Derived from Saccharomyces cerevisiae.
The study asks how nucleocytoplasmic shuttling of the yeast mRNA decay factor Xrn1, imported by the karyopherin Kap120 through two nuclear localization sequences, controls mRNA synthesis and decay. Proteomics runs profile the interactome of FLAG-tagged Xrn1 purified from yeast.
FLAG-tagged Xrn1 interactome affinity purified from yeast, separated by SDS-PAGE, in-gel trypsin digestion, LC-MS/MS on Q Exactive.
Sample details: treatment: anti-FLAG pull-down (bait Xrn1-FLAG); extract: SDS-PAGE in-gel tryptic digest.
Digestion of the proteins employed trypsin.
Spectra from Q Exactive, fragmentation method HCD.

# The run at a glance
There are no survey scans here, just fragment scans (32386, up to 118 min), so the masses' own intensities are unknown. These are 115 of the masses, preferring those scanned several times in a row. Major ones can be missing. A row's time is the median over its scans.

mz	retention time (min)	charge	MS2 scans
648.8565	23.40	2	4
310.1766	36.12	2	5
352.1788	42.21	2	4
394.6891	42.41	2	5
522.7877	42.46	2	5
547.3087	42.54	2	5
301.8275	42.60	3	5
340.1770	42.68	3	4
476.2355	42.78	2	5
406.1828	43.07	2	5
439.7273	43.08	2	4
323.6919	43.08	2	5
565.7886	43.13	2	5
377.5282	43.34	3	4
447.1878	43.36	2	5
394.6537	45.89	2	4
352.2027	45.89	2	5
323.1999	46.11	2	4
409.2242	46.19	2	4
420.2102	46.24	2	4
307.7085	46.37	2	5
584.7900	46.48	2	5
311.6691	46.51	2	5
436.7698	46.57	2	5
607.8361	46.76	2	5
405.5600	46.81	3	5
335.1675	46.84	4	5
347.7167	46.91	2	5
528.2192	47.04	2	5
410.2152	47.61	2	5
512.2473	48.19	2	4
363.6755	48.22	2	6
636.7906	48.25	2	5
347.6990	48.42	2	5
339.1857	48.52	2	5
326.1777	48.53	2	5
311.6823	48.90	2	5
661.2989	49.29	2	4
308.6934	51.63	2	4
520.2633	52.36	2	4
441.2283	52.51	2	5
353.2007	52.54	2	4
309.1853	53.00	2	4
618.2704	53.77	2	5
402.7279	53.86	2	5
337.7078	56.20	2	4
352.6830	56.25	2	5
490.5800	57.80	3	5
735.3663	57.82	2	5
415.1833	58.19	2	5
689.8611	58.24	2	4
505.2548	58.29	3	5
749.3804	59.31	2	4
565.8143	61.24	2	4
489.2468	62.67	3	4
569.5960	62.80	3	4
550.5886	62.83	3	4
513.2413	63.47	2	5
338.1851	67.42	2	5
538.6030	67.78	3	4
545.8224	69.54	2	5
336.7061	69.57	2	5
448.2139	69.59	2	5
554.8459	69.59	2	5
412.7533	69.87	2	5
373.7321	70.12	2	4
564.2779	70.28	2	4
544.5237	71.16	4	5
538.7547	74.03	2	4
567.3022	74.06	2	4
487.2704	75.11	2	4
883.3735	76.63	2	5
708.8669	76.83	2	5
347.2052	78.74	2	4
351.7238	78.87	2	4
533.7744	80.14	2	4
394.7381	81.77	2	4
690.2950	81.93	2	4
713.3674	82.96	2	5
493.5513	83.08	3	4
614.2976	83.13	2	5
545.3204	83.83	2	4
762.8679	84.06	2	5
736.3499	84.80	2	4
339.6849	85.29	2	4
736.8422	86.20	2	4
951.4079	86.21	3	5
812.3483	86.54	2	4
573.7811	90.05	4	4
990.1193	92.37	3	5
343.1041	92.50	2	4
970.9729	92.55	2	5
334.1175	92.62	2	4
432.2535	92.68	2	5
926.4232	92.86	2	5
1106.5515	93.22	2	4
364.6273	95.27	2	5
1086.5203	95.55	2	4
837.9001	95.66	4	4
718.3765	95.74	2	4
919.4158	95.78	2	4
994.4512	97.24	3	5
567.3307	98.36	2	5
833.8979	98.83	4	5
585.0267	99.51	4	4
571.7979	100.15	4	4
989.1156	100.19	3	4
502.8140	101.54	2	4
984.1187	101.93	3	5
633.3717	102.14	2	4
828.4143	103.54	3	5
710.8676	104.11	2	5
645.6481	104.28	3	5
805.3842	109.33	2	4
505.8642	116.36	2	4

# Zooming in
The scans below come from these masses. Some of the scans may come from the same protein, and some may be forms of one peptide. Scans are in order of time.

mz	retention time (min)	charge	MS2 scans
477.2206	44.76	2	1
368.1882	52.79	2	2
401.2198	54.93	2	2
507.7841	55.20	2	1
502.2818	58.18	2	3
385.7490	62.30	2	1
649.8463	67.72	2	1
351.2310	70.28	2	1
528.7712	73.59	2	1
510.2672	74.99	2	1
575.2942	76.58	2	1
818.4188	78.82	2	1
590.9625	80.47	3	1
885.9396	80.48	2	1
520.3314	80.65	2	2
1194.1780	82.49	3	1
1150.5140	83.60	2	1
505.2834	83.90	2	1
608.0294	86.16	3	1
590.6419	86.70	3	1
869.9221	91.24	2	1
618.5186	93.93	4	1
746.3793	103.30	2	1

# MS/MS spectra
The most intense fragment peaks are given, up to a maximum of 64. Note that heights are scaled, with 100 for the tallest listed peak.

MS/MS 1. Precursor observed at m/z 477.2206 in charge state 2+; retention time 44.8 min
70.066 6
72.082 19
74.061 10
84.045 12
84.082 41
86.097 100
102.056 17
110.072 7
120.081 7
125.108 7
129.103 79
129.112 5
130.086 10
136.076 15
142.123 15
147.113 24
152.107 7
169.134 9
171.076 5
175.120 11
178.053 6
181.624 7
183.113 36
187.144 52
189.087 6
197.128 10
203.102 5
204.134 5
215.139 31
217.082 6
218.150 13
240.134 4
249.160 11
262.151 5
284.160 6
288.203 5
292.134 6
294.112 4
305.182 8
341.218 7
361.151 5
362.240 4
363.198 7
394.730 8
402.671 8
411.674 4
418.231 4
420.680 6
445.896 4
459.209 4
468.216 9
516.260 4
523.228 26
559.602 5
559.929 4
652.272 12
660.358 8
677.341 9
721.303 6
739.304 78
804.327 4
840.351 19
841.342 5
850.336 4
Labelled peaks:
* 175.120 = y1+
* 262.151 = y2+
* 363.198 = y3+
* 523.228 = y4+
* 652.272 = y5+
* 739.304 = y6+
* 840.351 = y7+
* 420.680 = y7++
* 215.139 = b2+
* 361.151 = y6-H2O++
* 411.674 = y7-H2O++
* 197.128 = b2-H2O+
* 284.160 = b3-H2O+
* 187.144 = a2+
* 468.216 = precursor-H2O++
* 171.076 = int. TS-H2O
* 189.087 = int. TS
* 217.082 = int. SE
* 74.061 = immonium T
* 84.045 = immonium E-H2O
* 86.097 = immonium L/I
* 102.056 = immonium E
* 129.112 = immonium R
Putative peptide: LTSEC(+57.02)TSR [0.99]
Protein: Importin subunit beta-3 (PSE1, P32337)

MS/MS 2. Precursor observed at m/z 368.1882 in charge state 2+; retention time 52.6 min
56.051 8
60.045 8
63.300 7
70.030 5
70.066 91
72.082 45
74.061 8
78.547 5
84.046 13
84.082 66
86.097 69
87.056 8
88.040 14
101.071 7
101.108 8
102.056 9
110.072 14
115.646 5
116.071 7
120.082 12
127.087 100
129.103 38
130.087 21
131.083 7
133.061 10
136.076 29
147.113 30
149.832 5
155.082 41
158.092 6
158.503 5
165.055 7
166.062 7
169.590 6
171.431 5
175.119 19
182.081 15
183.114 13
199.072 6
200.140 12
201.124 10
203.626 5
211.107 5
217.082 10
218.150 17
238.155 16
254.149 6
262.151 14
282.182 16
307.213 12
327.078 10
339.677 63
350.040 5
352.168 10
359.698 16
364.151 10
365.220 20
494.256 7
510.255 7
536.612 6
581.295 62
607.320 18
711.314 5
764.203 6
Labelled peaks:
* 147.113 = y1+
* 218.150 = y2+
* 365.220 = y3+
* 581.295 = y5+
* 339.677 = y6++
* 155.082 = b2+
* 129.103 = y1-H2O+
* 130.087 = y1-NH3+
* 200.140 = y2-H2O+
* 201.124 = y2-NH3+
* 127.087 = a2+
* 199.072 = int. SE-H2O
* 217.082 = int. SE
* 364.151 = int. SEF
* 60.045 = immonium S
* 70.066 = immonium P
* 84.046 = immonium E-H2O
* 84.082 = immonium K-NH3
* 101.108 = immonium K
* 102.056 = immonium E
* 120.082 = immonium F
Putative peptide: GPSEFAK [0.99]
Protein: Pyruvate carboxylase 2 (PYC2, P32327)

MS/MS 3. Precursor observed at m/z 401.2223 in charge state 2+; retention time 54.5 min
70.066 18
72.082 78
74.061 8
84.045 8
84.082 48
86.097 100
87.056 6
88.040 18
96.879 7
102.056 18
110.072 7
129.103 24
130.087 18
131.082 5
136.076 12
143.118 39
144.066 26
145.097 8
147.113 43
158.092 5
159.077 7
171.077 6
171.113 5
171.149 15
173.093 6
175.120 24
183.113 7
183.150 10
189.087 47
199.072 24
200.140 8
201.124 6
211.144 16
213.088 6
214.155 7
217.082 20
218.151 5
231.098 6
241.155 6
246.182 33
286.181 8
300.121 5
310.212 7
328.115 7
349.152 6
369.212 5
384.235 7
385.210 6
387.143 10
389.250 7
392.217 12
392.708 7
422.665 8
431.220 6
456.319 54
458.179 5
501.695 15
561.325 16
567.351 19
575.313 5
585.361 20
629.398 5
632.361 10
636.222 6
Labelled peaks:
* 147.113 = y1+
* 246.182 = y2+
* 456.319 = y4+
* 585.361 = y5+
* 217.082 = b2+
* 129.103 = y1-H2O+
* 130.087 = y1-NH3+
* 567.351 = y5-H2O+
* 199.072 = b2-H2O+
* 328.115 = b3-H2O+
* 88.040 = a1+
* 189.087 = a2+
* 392.217 = precursor-H2O++
* 392.708 = precursor-NH3++
* 183.150 = int. PI-CO
* 211.144 = int. PI
* 213.088 = int. TE-H2O
* 231.098 = int. TE
* 310.212 = int. PIV
* 70.066 = immonium P
* 72.082 = immonium V
* 74.061 = immonium T
* 84.045 = immonium E-H2O
* 84.082 = immonium K-NH3
* 86.097 = immonium L/I
* 102.056 = immonium E
Putative peptide: DTEPIVK [0.90]
Protein: Importin subunit beta-4 (KAP123, P40069)

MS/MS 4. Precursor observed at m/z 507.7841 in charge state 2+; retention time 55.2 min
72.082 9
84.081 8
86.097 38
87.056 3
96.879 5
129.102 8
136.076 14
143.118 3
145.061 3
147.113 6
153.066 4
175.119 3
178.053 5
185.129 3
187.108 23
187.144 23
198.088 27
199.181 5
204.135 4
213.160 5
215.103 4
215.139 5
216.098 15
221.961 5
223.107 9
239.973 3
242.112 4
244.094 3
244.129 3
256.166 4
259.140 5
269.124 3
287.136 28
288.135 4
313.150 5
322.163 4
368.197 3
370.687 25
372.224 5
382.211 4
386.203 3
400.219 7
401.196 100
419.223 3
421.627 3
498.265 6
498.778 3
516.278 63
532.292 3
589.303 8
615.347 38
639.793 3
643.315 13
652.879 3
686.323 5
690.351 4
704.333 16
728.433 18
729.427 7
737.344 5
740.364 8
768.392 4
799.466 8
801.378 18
Labelled peaks:
* 147.113 = y1+
* 204.135 = y2+
* 419.223 = y4+
* 516.278 = y5+
* 615.347 = y6+
* 728.433 = y7+
* 799.466 = y8+
* 145.061 = b2+
* 216.098 = b3+
* 287.136 = b4+
* 400.219 = b5+
* 129.102 = y1-H2O+
* 187.108 = y2-NH3+
* 498.265 = y5-H2O+
* 198.088 = b3-H2O+
* 269.124 = b4-H2O+
* 382.211 = b5-H2O+
* 259.140 = a4+
* 372.224 = a5+
* 498.778 = precursor-H2O++
* 185.129 = int. AI
* 213.160 = int. IV
* 256.166 = int. AAI
* 313.150 = int. PSQ
* 72.082 = immonium V
* 84.081 = immonium K-NH3
* 86.097 = immonium L/I
Putative peptide: GSAAIVPSQGK [0.99]
Protein: Nucleolar protein 13 (NOP13, P53883)

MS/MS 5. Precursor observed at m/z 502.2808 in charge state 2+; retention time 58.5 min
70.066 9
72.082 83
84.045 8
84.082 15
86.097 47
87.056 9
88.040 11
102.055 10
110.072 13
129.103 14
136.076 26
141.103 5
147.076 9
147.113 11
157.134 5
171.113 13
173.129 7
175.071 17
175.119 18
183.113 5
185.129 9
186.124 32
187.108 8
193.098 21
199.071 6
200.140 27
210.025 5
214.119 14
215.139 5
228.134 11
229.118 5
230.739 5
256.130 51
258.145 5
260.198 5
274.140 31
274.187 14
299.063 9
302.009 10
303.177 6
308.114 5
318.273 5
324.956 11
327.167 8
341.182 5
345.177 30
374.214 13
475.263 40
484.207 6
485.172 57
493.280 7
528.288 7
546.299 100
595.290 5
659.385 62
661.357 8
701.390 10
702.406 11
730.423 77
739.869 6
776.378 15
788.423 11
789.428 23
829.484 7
Labelled peaks:
* 175.119 = y1+
* 303.177 = y2+
* 374.214 = y3+
* 475.263 = y4+
* 546.299 = y5+
* 659.385 = y6+
* 730.423 = y7+
* 829.484 = y8+
* 175.071 = b2+
* 274.140 = b3+
* 345.177 = b4+
* 528.288 = y5-H2O+
* 256.130 = b3-H2O+
* 327.167 = b4-H2O+
* 147.076 = a2+
* 493.280 = precursor-H2O++
* 157.134 = int. AL-CO
* 171.113 = int. VA
* 185.129 = int. AL
* 187.108 = int. SV
* 258.145 = int. SVA
* 72.082 = immonium V
* 84.045 = immonium Q-NH3
* 86.097 = immonium L/I
Putative peptide: SSVALATAQR [0.99]
Protein: Nucleolar protein 13 (NOP13, P53883)

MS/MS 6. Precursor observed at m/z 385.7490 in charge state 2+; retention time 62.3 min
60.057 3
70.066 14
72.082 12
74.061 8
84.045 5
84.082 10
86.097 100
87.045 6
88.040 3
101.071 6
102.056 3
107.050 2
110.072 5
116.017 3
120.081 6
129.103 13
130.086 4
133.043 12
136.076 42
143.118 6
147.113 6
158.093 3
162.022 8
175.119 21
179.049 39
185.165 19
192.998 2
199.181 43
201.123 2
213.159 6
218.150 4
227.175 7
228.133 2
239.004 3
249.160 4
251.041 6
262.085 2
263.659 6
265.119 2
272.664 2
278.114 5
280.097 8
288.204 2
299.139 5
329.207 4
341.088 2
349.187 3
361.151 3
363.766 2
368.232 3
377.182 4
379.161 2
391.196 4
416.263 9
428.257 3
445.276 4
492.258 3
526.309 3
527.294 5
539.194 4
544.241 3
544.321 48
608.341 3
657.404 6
Labelled peaks:
* 147.113 = y1+
* 218.150 = y2+
* 657.404 = y6+
* 329.207 = y6++
* 129.103 = y1-H2O+
* 130.086 = y1-NH3+
* 201.123 = y2-NH3+
* 70.066 = immonium P
* 72.082 = immonium V
* 84.082 = immonium K-NH3
* 86.097 = immonium L/I
Putative peptide: IPRSVAK [0.75]
Protein: Glutamine synthetase (GLN1, P32288), if the peptide is right

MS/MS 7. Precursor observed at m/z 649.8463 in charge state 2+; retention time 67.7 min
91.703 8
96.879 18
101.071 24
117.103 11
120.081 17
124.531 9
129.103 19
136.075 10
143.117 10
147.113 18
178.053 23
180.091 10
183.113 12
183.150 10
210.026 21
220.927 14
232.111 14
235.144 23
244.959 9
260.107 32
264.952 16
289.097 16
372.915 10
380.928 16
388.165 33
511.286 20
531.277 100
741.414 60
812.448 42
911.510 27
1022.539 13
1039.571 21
Labelled peaks:
* 147.113 = y1+
* 531.277 = y5+
* 741.414 = y7+
* 812.448 = y8+
* 911.510 = y9+
* 1039.571 = y10+
* 260.107 = b2+
* 388.165 = b3+
* 129.103 = y1-H2O+
* 1022.539 = y10-NH3+
* 511.286 = y10-H2O++
* 232.111 = a2+
* 289.097 = int. C(+57.02)Q
* 101.071 = immonium Q
Putative peptide: VC(+57.02)QVAPIPGETK [0.99]
Protein: Nucleolar GTP-binding protein 2 (NOG2, P53742)

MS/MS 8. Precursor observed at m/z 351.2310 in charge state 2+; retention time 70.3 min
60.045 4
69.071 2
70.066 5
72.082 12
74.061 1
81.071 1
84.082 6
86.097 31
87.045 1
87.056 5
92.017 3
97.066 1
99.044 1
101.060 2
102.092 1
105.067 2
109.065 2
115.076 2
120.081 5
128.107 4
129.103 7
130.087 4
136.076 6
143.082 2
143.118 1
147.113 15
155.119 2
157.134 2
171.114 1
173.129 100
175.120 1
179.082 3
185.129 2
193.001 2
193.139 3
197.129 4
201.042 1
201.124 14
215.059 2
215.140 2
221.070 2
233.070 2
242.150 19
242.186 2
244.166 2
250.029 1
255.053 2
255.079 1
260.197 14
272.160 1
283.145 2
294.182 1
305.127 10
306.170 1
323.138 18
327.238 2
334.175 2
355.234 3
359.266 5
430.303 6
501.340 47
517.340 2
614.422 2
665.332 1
Labelled peaks:
* 147.113 = y1+
* 260.197 = y2+
* 359.266 = y3+
* 430.303 = y4+
* 501.340 = y5+
* 614.422 = y6+
* 201.124 = b2+
* 272.160 = b3+
* 129.103 = y1-H2O+
* 130.087 = y1-NH3+
* 242.186 = y2-H2O+
* 60.045 = a1+
* 173.129 = a2+
* 244.166 = a3+
* 143.082 = int. AA
* 143.118 = int. AV-CO
* 157.134 = int. IA-CO
* 171.114 = int. AV
* 185.129 = int. IA
* 242.150 = int. AAV
* 355.234 = int. IAAV
* 72.082 = immonium V
* 84.082 = immonium K-NH3
* 86.097 = immonium L/I
Putative peptide: SIAAVLK [0.99]
Protein: Importin subunit beta-3 (PSE1, P32337)

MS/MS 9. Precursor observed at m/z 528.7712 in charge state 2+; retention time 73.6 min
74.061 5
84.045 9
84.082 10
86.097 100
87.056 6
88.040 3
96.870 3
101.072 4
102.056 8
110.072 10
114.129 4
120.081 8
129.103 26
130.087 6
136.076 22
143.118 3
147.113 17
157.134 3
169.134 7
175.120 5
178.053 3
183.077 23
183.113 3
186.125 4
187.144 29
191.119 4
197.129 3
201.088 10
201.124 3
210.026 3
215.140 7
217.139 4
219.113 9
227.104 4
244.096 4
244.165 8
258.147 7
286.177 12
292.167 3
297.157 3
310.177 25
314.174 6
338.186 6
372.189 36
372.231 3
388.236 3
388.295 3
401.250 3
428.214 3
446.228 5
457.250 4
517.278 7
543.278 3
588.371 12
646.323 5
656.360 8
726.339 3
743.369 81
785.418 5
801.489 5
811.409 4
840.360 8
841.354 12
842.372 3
Labelled peaks:
* 175.120 = y1+
* 388.236 = y3+
* 517.278 = y4+
* 646.323 = y5+
* 743.369 = y6+
* 372.189 = y6++
* 201.088 = b2+
* 314.174 = b3+
* 726.339 = y6-NH3+
* 183.077 = b2-H2O+
* 102.056 = a1+
* 286.177 = a3+
* 227.104 = int. PE
* 84.045 = immonium E-H2O
* 86.097 = immonium L/I
* 87.056 = immonium N
Putative peptide: (+42.01)-SALPEEVNR [0.99]
Protein: Importin subunit beta-3 (PSE1, P32337)

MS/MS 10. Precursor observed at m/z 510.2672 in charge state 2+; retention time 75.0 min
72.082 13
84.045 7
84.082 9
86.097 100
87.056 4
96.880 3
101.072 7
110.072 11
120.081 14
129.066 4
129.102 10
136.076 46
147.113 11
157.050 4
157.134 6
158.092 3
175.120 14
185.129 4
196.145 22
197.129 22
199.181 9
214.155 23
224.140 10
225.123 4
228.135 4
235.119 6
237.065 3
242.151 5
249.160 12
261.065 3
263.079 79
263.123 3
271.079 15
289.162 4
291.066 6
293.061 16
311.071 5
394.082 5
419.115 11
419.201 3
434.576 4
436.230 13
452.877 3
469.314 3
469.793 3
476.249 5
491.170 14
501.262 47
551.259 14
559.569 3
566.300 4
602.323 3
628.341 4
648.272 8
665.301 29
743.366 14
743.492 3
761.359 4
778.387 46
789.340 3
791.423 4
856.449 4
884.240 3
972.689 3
Labelled peaks:
* 175.120 = y1+
* 289.162 = y2+
* 436.230 = y3+
* 551.259 = y4+
* 665.301 = y5+
* 778.387 = y6+
* 242.151 = b2+
* 158.092 = y1-NH3+
* 419.201 = y3-NH3+
* 648.272 = y5-NH3+
* 761.359 = y6-NH3+
* 224.140 = b2-H2O+
* 225.123 = b2-NH3+
* 566.300 = b5-H2O+
* 101.072 = a1+
* 214.155 = a2+
* 501.262 = precursor-H2O++
* 228.135 = int. LN
* 84.045 = immonium Q-NH3
* 86.097 = immonium L/I
* 87.056 = immonium N
* 120.081 = immonium F
Putative peptide: QILNDFNR [0.99]
Protein: Nucleolar GTP-binding protein 2 (NOG2, P53742)

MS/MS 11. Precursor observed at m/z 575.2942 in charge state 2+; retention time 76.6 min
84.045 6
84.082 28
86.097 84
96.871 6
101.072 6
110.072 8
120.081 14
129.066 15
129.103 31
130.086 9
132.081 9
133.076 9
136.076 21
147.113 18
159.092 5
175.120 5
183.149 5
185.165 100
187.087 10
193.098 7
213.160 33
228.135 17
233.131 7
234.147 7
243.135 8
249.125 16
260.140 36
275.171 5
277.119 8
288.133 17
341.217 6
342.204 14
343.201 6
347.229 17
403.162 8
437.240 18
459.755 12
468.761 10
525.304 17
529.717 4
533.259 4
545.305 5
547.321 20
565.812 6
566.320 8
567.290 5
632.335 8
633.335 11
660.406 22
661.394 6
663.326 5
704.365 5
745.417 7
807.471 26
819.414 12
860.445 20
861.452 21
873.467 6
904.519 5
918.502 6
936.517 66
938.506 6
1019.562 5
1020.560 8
Labelled peaks:
* 147.113 = y1+
* 234.147 = y2+
* 347.229 = y3+
* 663.326 = y6+
* 873.467 = y8+
* 437.240 = y8++
* 277.119 = b2+
* 129.103 = y1-H2O+
* 130.086 = y1-NH3+
* 249.125 = a2+
* 84.045 = immonium E-H2O
* 84.082 = immonium K-NH3
* 86.097 = immonium L/I
* 120.081 = immonium F
Putative peptide: FEPLNSDLSK [0.98]
Protein: Ribosome quality control complex subunit 1 (RQC1, Q05468)

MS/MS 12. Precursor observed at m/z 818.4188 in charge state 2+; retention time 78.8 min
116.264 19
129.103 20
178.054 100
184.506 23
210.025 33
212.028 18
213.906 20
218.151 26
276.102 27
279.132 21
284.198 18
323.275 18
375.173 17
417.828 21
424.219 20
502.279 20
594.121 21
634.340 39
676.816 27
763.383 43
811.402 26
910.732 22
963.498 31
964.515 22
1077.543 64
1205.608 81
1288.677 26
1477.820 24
Labelled peaks:
* 218.151 = y2+
* 634.340 = y6+
* 763.383 = y7+
* 963.498 = y9+
* 1077.543 = y10+
* 1205.608 = y11+
* 676.816 = y12++
* 284.198 = b3+
* 129.103 = y1-H2O+
Putative peptide: GLIM(+15.99)QNSLESSEIAK [0.99]
Protein: DNA repair/transcription protein MET18/MMS19 (MET18, P40469)

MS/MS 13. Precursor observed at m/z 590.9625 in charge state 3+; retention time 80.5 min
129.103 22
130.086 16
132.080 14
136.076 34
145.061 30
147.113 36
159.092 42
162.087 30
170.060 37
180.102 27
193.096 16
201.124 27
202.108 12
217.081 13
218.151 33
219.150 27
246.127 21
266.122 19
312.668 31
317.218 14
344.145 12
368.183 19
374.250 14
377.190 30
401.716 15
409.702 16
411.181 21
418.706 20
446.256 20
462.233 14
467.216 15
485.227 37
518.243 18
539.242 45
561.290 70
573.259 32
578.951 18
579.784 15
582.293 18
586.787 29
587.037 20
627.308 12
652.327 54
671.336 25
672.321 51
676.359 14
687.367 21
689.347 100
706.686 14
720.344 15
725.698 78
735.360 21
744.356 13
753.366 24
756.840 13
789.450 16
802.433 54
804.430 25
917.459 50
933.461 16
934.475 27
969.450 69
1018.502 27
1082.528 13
Labelled peaks:
* 147.113 = y1+
* 218.151 = y2+
* 317.218 = y3+
* 446.256 = y4+
* 561.290 = y5+
* 689.347 = y6+
* 802.433 = y7+
* 401.716 = y7++
* 917.459 = y8+
* 1018.502 = y9+
* 411.181 = b3+
* 539.242 = b4+
* 652.327 = b5+
* 753.366 = b6+
* 377.190 = b6++
* 969.450 = b8+
* 485.227 = b8++
* 1082.528 = b9+
* 129.103 = y1-H2O+
* 130.086 = y1-NH3+
* 201.124 = y2-NH3+
* 671.336 = y6-H2O+
* 672.321 = y6-NH3+
* 735.360 = b6-H2O+
* 368.183 = b6-H2O++
* 418.706 = b7-H2O++
* 246.127 = a2+
* 217.081 = int. TD
* 344.145 = int. DEV
Putative peptide: C(+57.02)IHQLTTDLQDEVAK [0.99]
Protein: Importin subunit beta-4 (KAP123, P40069)

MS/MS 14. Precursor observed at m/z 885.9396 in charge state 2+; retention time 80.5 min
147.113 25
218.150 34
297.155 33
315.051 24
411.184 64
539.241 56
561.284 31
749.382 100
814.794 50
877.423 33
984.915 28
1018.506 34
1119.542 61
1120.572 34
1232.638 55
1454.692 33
Same neutral mass as scan 13, in a different charge state and at about the same time. Shared peaks include that scan's b3+, b4+, y1+, y2+, y5+ and y9+.
Labelled peaks:
* 147.113 = y1+
* 218.150 = y2+
* 561.284 = y5+
* 1018.506 = y9+
* 1119.542 = y10+
* 1232.638 = y11+
* 749.382 = y13++
* 411.184 = b3+
* 539.241 = b4+
* 877.423 = precursor-NH3++
Putative peptide: C(+57.02)IHQLTTDLQDEVAK [0.99]
Protein: Importin subunit beta-4 (KAP123, P40069)

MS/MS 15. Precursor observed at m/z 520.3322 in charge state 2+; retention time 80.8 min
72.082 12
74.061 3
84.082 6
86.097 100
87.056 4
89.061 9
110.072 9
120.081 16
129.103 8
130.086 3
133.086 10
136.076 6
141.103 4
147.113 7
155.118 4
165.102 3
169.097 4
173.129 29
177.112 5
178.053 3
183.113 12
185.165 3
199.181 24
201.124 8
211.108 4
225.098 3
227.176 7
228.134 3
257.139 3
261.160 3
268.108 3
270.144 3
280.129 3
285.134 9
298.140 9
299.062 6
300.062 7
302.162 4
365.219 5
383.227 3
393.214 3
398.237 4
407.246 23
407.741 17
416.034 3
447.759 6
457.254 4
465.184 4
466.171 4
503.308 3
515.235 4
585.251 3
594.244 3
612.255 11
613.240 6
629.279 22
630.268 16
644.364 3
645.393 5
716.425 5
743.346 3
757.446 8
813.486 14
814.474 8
Labelled peaks:
* 147.113 = y1+
* 645.393 = y6+
* 716.425 = y7+
* 813.486 = y8+
* 407.246 = y8++
* 227.176 = b2+
* 129.103 = y1-H2O+
* 130.086 = y1-NH3+
* 398.237 = y8-H2O++
* 199.181 = a2+
* 270.144 = int. PAT
* 383.227 = int. IPAT
* 74.061 = immonium T
* 84.082 = immonium K-NH3
* 86.097 = immonium L/I
* 87.056 = immonium N
Putative peptide: IIPATINGLK [0.90]
Protein: Importin subunit beta-4 (KAP123, P40069)

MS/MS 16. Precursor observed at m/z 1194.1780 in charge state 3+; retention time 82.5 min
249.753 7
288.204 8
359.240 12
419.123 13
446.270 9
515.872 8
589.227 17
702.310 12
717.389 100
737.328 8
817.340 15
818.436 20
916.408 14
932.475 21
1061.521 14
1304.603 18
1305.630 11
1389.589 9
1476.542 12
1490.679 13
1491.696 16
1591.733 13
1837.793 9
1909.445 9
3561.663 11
Labelled peaks:
* 288.204 = y2+
* 359.240 = y3+
* 446.270 = y4+
* 717.389 = y7+
* 818.436 = y8+
* 932.475 = y9+
* 1061.521 = y10+
* 1304.603 = y12+
* 1490.679 = y14+
* 1591.733 = y15+
* 589.227 = b5+
* 702.310 = b6+
* 817.340 = b7+
* 916.408 = b8+
* 737.328 = y14-NH3++
* 419.123 = int. C(+57.02)EE
Putative peptide: VAC(+57.02)EEIDVDDELNNEDETGENEENTPSSSAIR [0.90]
Protein: Importin subunit beta-4 (KAP123, P40069)

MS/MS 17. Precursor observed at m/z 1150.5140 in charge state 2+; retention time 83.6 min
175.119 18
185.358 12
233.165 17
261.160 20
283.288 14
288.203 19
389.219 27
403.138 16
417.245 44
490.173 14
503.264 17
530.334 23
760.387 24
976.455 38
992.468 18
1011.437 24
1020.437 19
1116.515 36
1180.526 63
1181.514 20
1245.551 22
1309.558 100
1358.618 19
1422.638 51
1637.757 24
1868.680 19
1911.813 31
Labelled peaks:
* 175.119 = y1+
* 288.203 = y2+
* 417.245 = y3+
* 530.334 = y4+
* 760.387 = y6+
* 976.455 = y8+
* 1180.526 = y10+
* 1309.558 = y11+
* 1422.638 = y12+
* 1637.757 = y14+
* 1911.813 = y16+
* 1020.437 = y17++
* 261.160 = b2+
* 389.219 = b3+
* 503.264 = b4+
* 1116.515 = y10-CH4SO+
* 1011.437 = y17-H2O++
* 233.165 = a2+
* 403.138 = int. QNC(+57.02)
* 490.173 = int. QNC(+57.02)S
Putative peptide: FIQNC(+57.02)SQIEGM(+15.99)SEDDIELR [0.99]
Protein: Importin subunit beta-4 (KAP123, P40069)

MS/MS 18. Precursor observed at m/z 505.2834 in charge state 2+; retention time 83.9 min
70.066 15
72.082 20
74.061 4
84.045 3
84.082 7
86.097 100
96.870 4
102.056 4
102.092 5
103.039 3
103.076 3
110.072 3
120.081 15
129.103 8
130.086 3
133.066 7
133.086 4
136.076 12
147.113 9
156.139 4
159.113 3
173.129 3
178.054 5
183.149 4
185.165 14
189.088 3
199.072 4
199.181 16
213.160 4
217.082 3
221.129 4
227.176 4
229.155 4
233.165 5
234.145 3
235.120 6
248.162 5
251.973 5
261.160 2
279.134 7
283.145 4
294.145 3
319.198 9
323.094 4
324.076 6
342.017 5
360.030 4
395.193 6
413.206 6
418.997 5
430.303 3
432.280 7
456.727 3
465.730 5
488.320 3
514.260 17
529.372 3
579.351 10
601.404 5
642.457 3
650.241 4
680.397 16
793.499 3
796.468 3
Labelled peaks:
* 147.113 = y1+
* 248.162 = y2+
* 319.198 = y3+
* 432.280 = y4+
* 579.351 = y5+
* 680.397 = y6+
* 217.082 = b2+
* 129.103 = y1-H2O+
* 130.086 = y1-NH3+
* 199.072 = b2-H2O+
* 413.206 = b4-H2O+
* 102.056 = a1+
* 189.088 = a2+
* 233.165 = int. FL-CO
* 261.160 = int. FL
* 74.061 = immonium T
* 84.045 = immonium E-H2O
* 84.082 = immonium K-NH3
* 86.097 = immonium L/I
* 120.081 = immonium F
Putative peptide: ESITFLATK [0.99]
Protein: DNA repair/transcription protein MET18/MMS19 (MET18, P40469)

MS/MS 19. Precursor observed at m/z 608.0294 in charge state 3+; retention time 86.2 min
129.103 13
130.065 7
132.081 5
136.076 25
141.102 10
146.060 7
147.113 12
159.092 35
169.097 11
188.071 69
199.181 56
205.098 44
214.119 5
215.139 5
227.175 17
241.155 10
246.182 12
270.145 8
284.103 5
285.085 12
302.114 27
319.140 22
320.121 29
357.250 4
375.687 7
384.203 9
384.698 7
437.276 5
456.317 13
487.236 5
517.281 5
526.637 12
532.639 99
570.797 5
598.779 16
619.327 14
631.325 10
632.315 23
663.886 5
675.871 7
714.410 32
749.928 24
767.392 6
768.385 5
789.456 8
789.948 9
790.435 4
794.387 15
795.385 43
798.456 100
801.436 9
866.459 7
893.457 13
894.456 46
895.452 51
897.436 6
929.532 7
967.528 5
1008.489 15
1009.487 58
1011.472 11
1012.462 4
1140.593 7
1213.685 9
Relative to scan 15, this peptide measures about 782.42 Da heavier. The peaks in common include that scan's b2+ and y1+. Moved by the same mass, divided by the ion's charge: that scan's y8++ to 798.456 (y15++ here).
Labelled peaks:
* 147.113 = y1+
* 246.182 = y2+
* 456.317 = y4+
* 801.436 = y7+
* 929.532 = y8+
* 1213.685 = y11+
* 663.886 = y12++
* 714.410 = y13++
* 749.928 = y14++
* 798.456 = y15++
* 532.639 = y15+++
* 227.175 = b2+
* 129.103 = y1-H2O+
* 789.456 = y15-H2O++
* 789.948 = y15-NH3++
* 199.181 = a2+
* 270.145 = int. PAT
Putative peptide: IIPATINGLKDTEPIVK [0.99]
Protein: Importin subunit beta-4 (KAP123, P40069)

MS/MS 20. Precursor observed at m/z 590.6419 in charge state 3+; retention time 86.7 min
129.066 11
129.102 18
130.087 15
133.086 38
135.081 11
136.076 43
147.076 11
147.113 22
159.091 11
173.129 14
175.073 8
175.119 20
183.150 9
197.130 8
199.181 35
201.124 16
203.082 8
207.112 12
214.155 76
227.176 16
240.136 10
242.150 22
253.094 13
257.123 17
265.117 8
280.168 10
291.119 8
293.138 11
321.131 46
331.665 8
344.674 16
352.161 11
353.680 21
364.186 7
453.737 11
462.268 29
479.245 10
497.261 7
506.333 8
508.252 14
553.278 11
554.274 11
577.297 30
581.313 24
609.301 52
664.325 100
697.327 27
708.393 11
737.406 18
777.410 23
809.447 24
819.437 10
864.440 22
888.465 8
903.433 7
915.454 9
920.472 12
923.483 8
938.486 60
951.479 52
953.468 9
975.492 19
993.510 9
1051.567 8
Labelled peaks:
* 175.119 = y1+
* 462.268 = y4+
* 577.297 = y5+
* 664.325 = y6+
* 777.410 = y7+
* 864.440 = y8+
* 951.479 = y9+
* 581.313 = y11++
* 253.094 = b2+
* 352.161 = b3+
* 508.252 = b5+
* 609.301 = b6+
* 353.680 = b7++
* 819.437 = b8+
* 453.737 = b9++
* 993.510 = b10+
* 497.261 = b10++
* 344.674 = b7-H2O++
* 888.465 = b9-H2O+
* 975.492 = b10-H2O+
Putative peptide: DHVGVTPLSSLSDSVTR [0.99]
Protein: Protein SEY1 (SEY1, Q99287)

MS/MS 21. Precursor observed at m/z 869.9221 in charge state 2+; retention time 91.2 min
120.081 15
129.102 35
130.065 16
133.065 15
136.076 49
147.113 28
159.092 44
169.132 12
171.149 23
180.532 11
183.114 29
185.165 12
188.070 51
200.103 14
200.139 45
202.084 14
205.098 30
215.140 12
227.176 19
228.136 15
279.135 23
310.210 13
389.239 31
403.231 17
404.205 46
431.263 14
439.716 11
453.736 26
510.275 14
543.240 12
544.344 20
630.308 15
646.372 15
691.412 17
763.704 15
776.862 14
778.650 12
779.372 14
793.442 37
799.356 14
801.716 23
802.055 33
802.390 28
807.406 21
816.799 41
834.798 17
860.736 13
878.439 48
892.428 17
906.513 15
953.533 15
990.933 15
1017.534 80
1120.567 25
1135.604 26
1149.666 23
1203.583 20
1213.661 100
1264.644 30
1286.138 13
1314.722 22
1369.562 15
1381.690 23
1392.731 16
Labelled peaks:
* 147.113 = y1+
* 389.239 = y3+
* 646.372 = y6+
* 793.442 = y7+
* 906.513 = y8+
* 1135.604 = y10+
* 1264.644 = y11+
* 776.862 = y13++
* 129.102 = y1-H2O+
* 120.081 = immonium F
Putative peptide: VSC(+57.02)QENDLFGTVIEK [0.90]
Protein: Nuclear protein localization protein 4 (NPL4, P33755)

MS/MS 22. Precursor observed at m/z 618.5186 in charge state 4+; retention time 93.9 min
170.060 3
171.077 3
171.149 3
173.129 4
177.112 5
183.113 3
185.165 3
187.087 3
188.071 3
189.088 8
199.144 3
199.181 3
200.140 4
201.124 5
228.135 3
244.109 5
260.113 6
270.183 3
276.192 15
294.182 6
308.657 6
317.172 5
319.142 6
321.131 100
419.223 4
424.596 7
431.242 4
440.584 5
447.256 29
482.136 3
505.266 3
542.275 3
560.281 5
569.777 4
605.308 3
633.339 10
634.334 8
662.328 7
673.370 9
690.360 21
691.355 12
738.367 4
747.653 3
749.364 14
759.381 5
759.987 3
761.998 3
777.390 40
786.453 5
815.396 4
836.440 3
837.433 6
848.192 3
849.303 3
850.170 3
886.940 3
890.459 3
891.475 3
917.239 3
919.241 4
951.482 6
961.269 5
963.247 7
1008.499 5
Labelled peaks: no ion series assigned
Putative peptide: no reliable match

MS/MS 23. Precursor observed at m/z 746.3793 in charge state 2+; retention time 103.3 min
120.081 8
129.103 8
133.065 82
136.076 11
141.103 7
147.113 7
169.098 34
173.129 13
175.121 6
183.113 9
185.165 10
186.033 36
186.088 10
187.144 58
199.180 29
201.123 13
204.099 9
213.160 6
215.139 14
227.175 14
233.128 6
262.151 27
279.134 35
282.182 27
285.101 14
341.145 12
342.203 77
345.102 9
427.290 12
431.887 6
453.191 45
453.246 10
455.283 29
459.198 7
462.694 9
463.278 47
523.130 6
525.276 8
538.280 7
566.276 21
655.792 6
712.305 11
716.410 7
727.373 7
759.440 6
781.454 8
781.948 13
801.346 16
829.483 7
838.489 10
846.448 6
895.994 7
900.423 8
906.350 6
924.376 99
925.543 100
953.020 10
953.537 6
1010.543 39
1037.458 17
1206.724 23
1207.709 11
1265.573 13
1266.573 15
Labelled peaks:
* 147.113 = y1+
* 924.376 = y7+
* 462.694 = y7++
* 1037.458 = y8+
* 1265.573 = y10+
* 227.175 = b2+
* 342.203 = b3+
* 455.283 = b4+
* 129.103 = y1-H2O+
* 199.180 = a2+
* 427.290 = a4+
* 120.081 = immonium F
* 1266.573 = y10+ isotope
Putative peptide: LLDLLPDC(+57.02)FEEK [0.99]
Protein: DNA repair/transcription protein MET18/MMS19 (MET18, P40469)

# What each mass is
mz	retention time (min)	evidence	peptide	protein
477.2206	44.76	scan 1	LTSEC(+57.02)TSR	PSE1
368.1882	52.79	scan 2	GPSEFAK	PYC2
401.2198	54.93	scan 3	DTEPIVK	KAP123
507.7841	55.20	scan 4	GSAAIVPSQGK	NOP13
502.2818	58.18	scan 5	SSVALATAQR	NOP13
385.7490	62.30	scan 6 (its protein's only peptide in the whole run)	IPRSVAK (uncertain)	GLN1, if the peptide is right (rests on one peptide)
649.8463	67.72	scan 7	VC(+57.02)QVAPIPGETK	NOG2
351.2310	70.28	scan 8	SIAAVLK	PSE1
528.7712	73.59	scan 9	(+42.01)-SALPEEVNR	PSE1
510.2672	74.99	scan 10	QILNDFNR	NOG2
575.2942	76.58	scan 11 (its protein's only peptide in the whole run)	FEPLNSDLSK	RQC1 (rests on one peptide)
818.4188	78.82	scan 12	GLIM(+15.99)QNSLESSEIAK	MET18
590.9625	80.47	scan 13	C(+57.02)IHQLTTDLQDEVAK	KAP123
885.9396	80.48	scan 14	C(+57.02)IHQLTTDLQDEVAK	KAP123
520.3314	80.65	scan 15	IIPATINGLK	KAP123
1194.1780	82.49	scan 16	VAC(+57.02)EEIDVDDELNNEDETGENEENTPSSSAIR	KAP123
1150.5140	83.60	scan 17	FIQNC(+57.02)SQIEGM(+15.99)SEDDIELR	KAP123
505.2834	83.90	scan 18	ESITFLATK	MET18
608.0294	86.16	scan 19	IIPATINGLKDTEPIVK	KAP123
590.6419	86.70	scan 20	DHVGVTPLSSLSDSVTR	SEY1
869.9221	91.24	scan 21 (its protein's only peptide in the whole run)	VSC(+57.02)QENDLFGTVIEK	NPL4 (rests on one peptide)
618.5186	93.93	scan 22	unknown	-
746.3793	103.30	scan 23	LLDLLPDC(+57.02)FEEK	MET18

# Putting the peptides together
- Scans 1, 8 and 9: 3 peptides of Importin subunit beta-3 (PSE1, P32337). These scans cover residues 2-10, 459-466 and 841-847 of its 1089 residues.
- Scans 3, 13, 14, 15, 16, 17 and 19: 6 peptides of Importin subunit beta-4 (KAP123, P40069). These scans cover residues 308-339, 398-414, 420-434 and 531-549 of its 1113 residues.
- Scans 4 and 5: 2 peptides of Nucleolar protein 13 (NOP13, P53883). These scans cover residues 378-398 of its 403 residues.
- Scans 7 and 10: 2 peptides of Nucleolar GTP-binding protein 2 (NOG2, P53742). These scans cover residues 340-351 and 452-459 of its 486 residues.
- Scans 12, 18 and 23: 3 peptides of DNA repair/transcription protein MET18/MMS19 (MET18, P40469). These scans cover residues 552-563, 594-602 and 801-815 of its 1032 residues.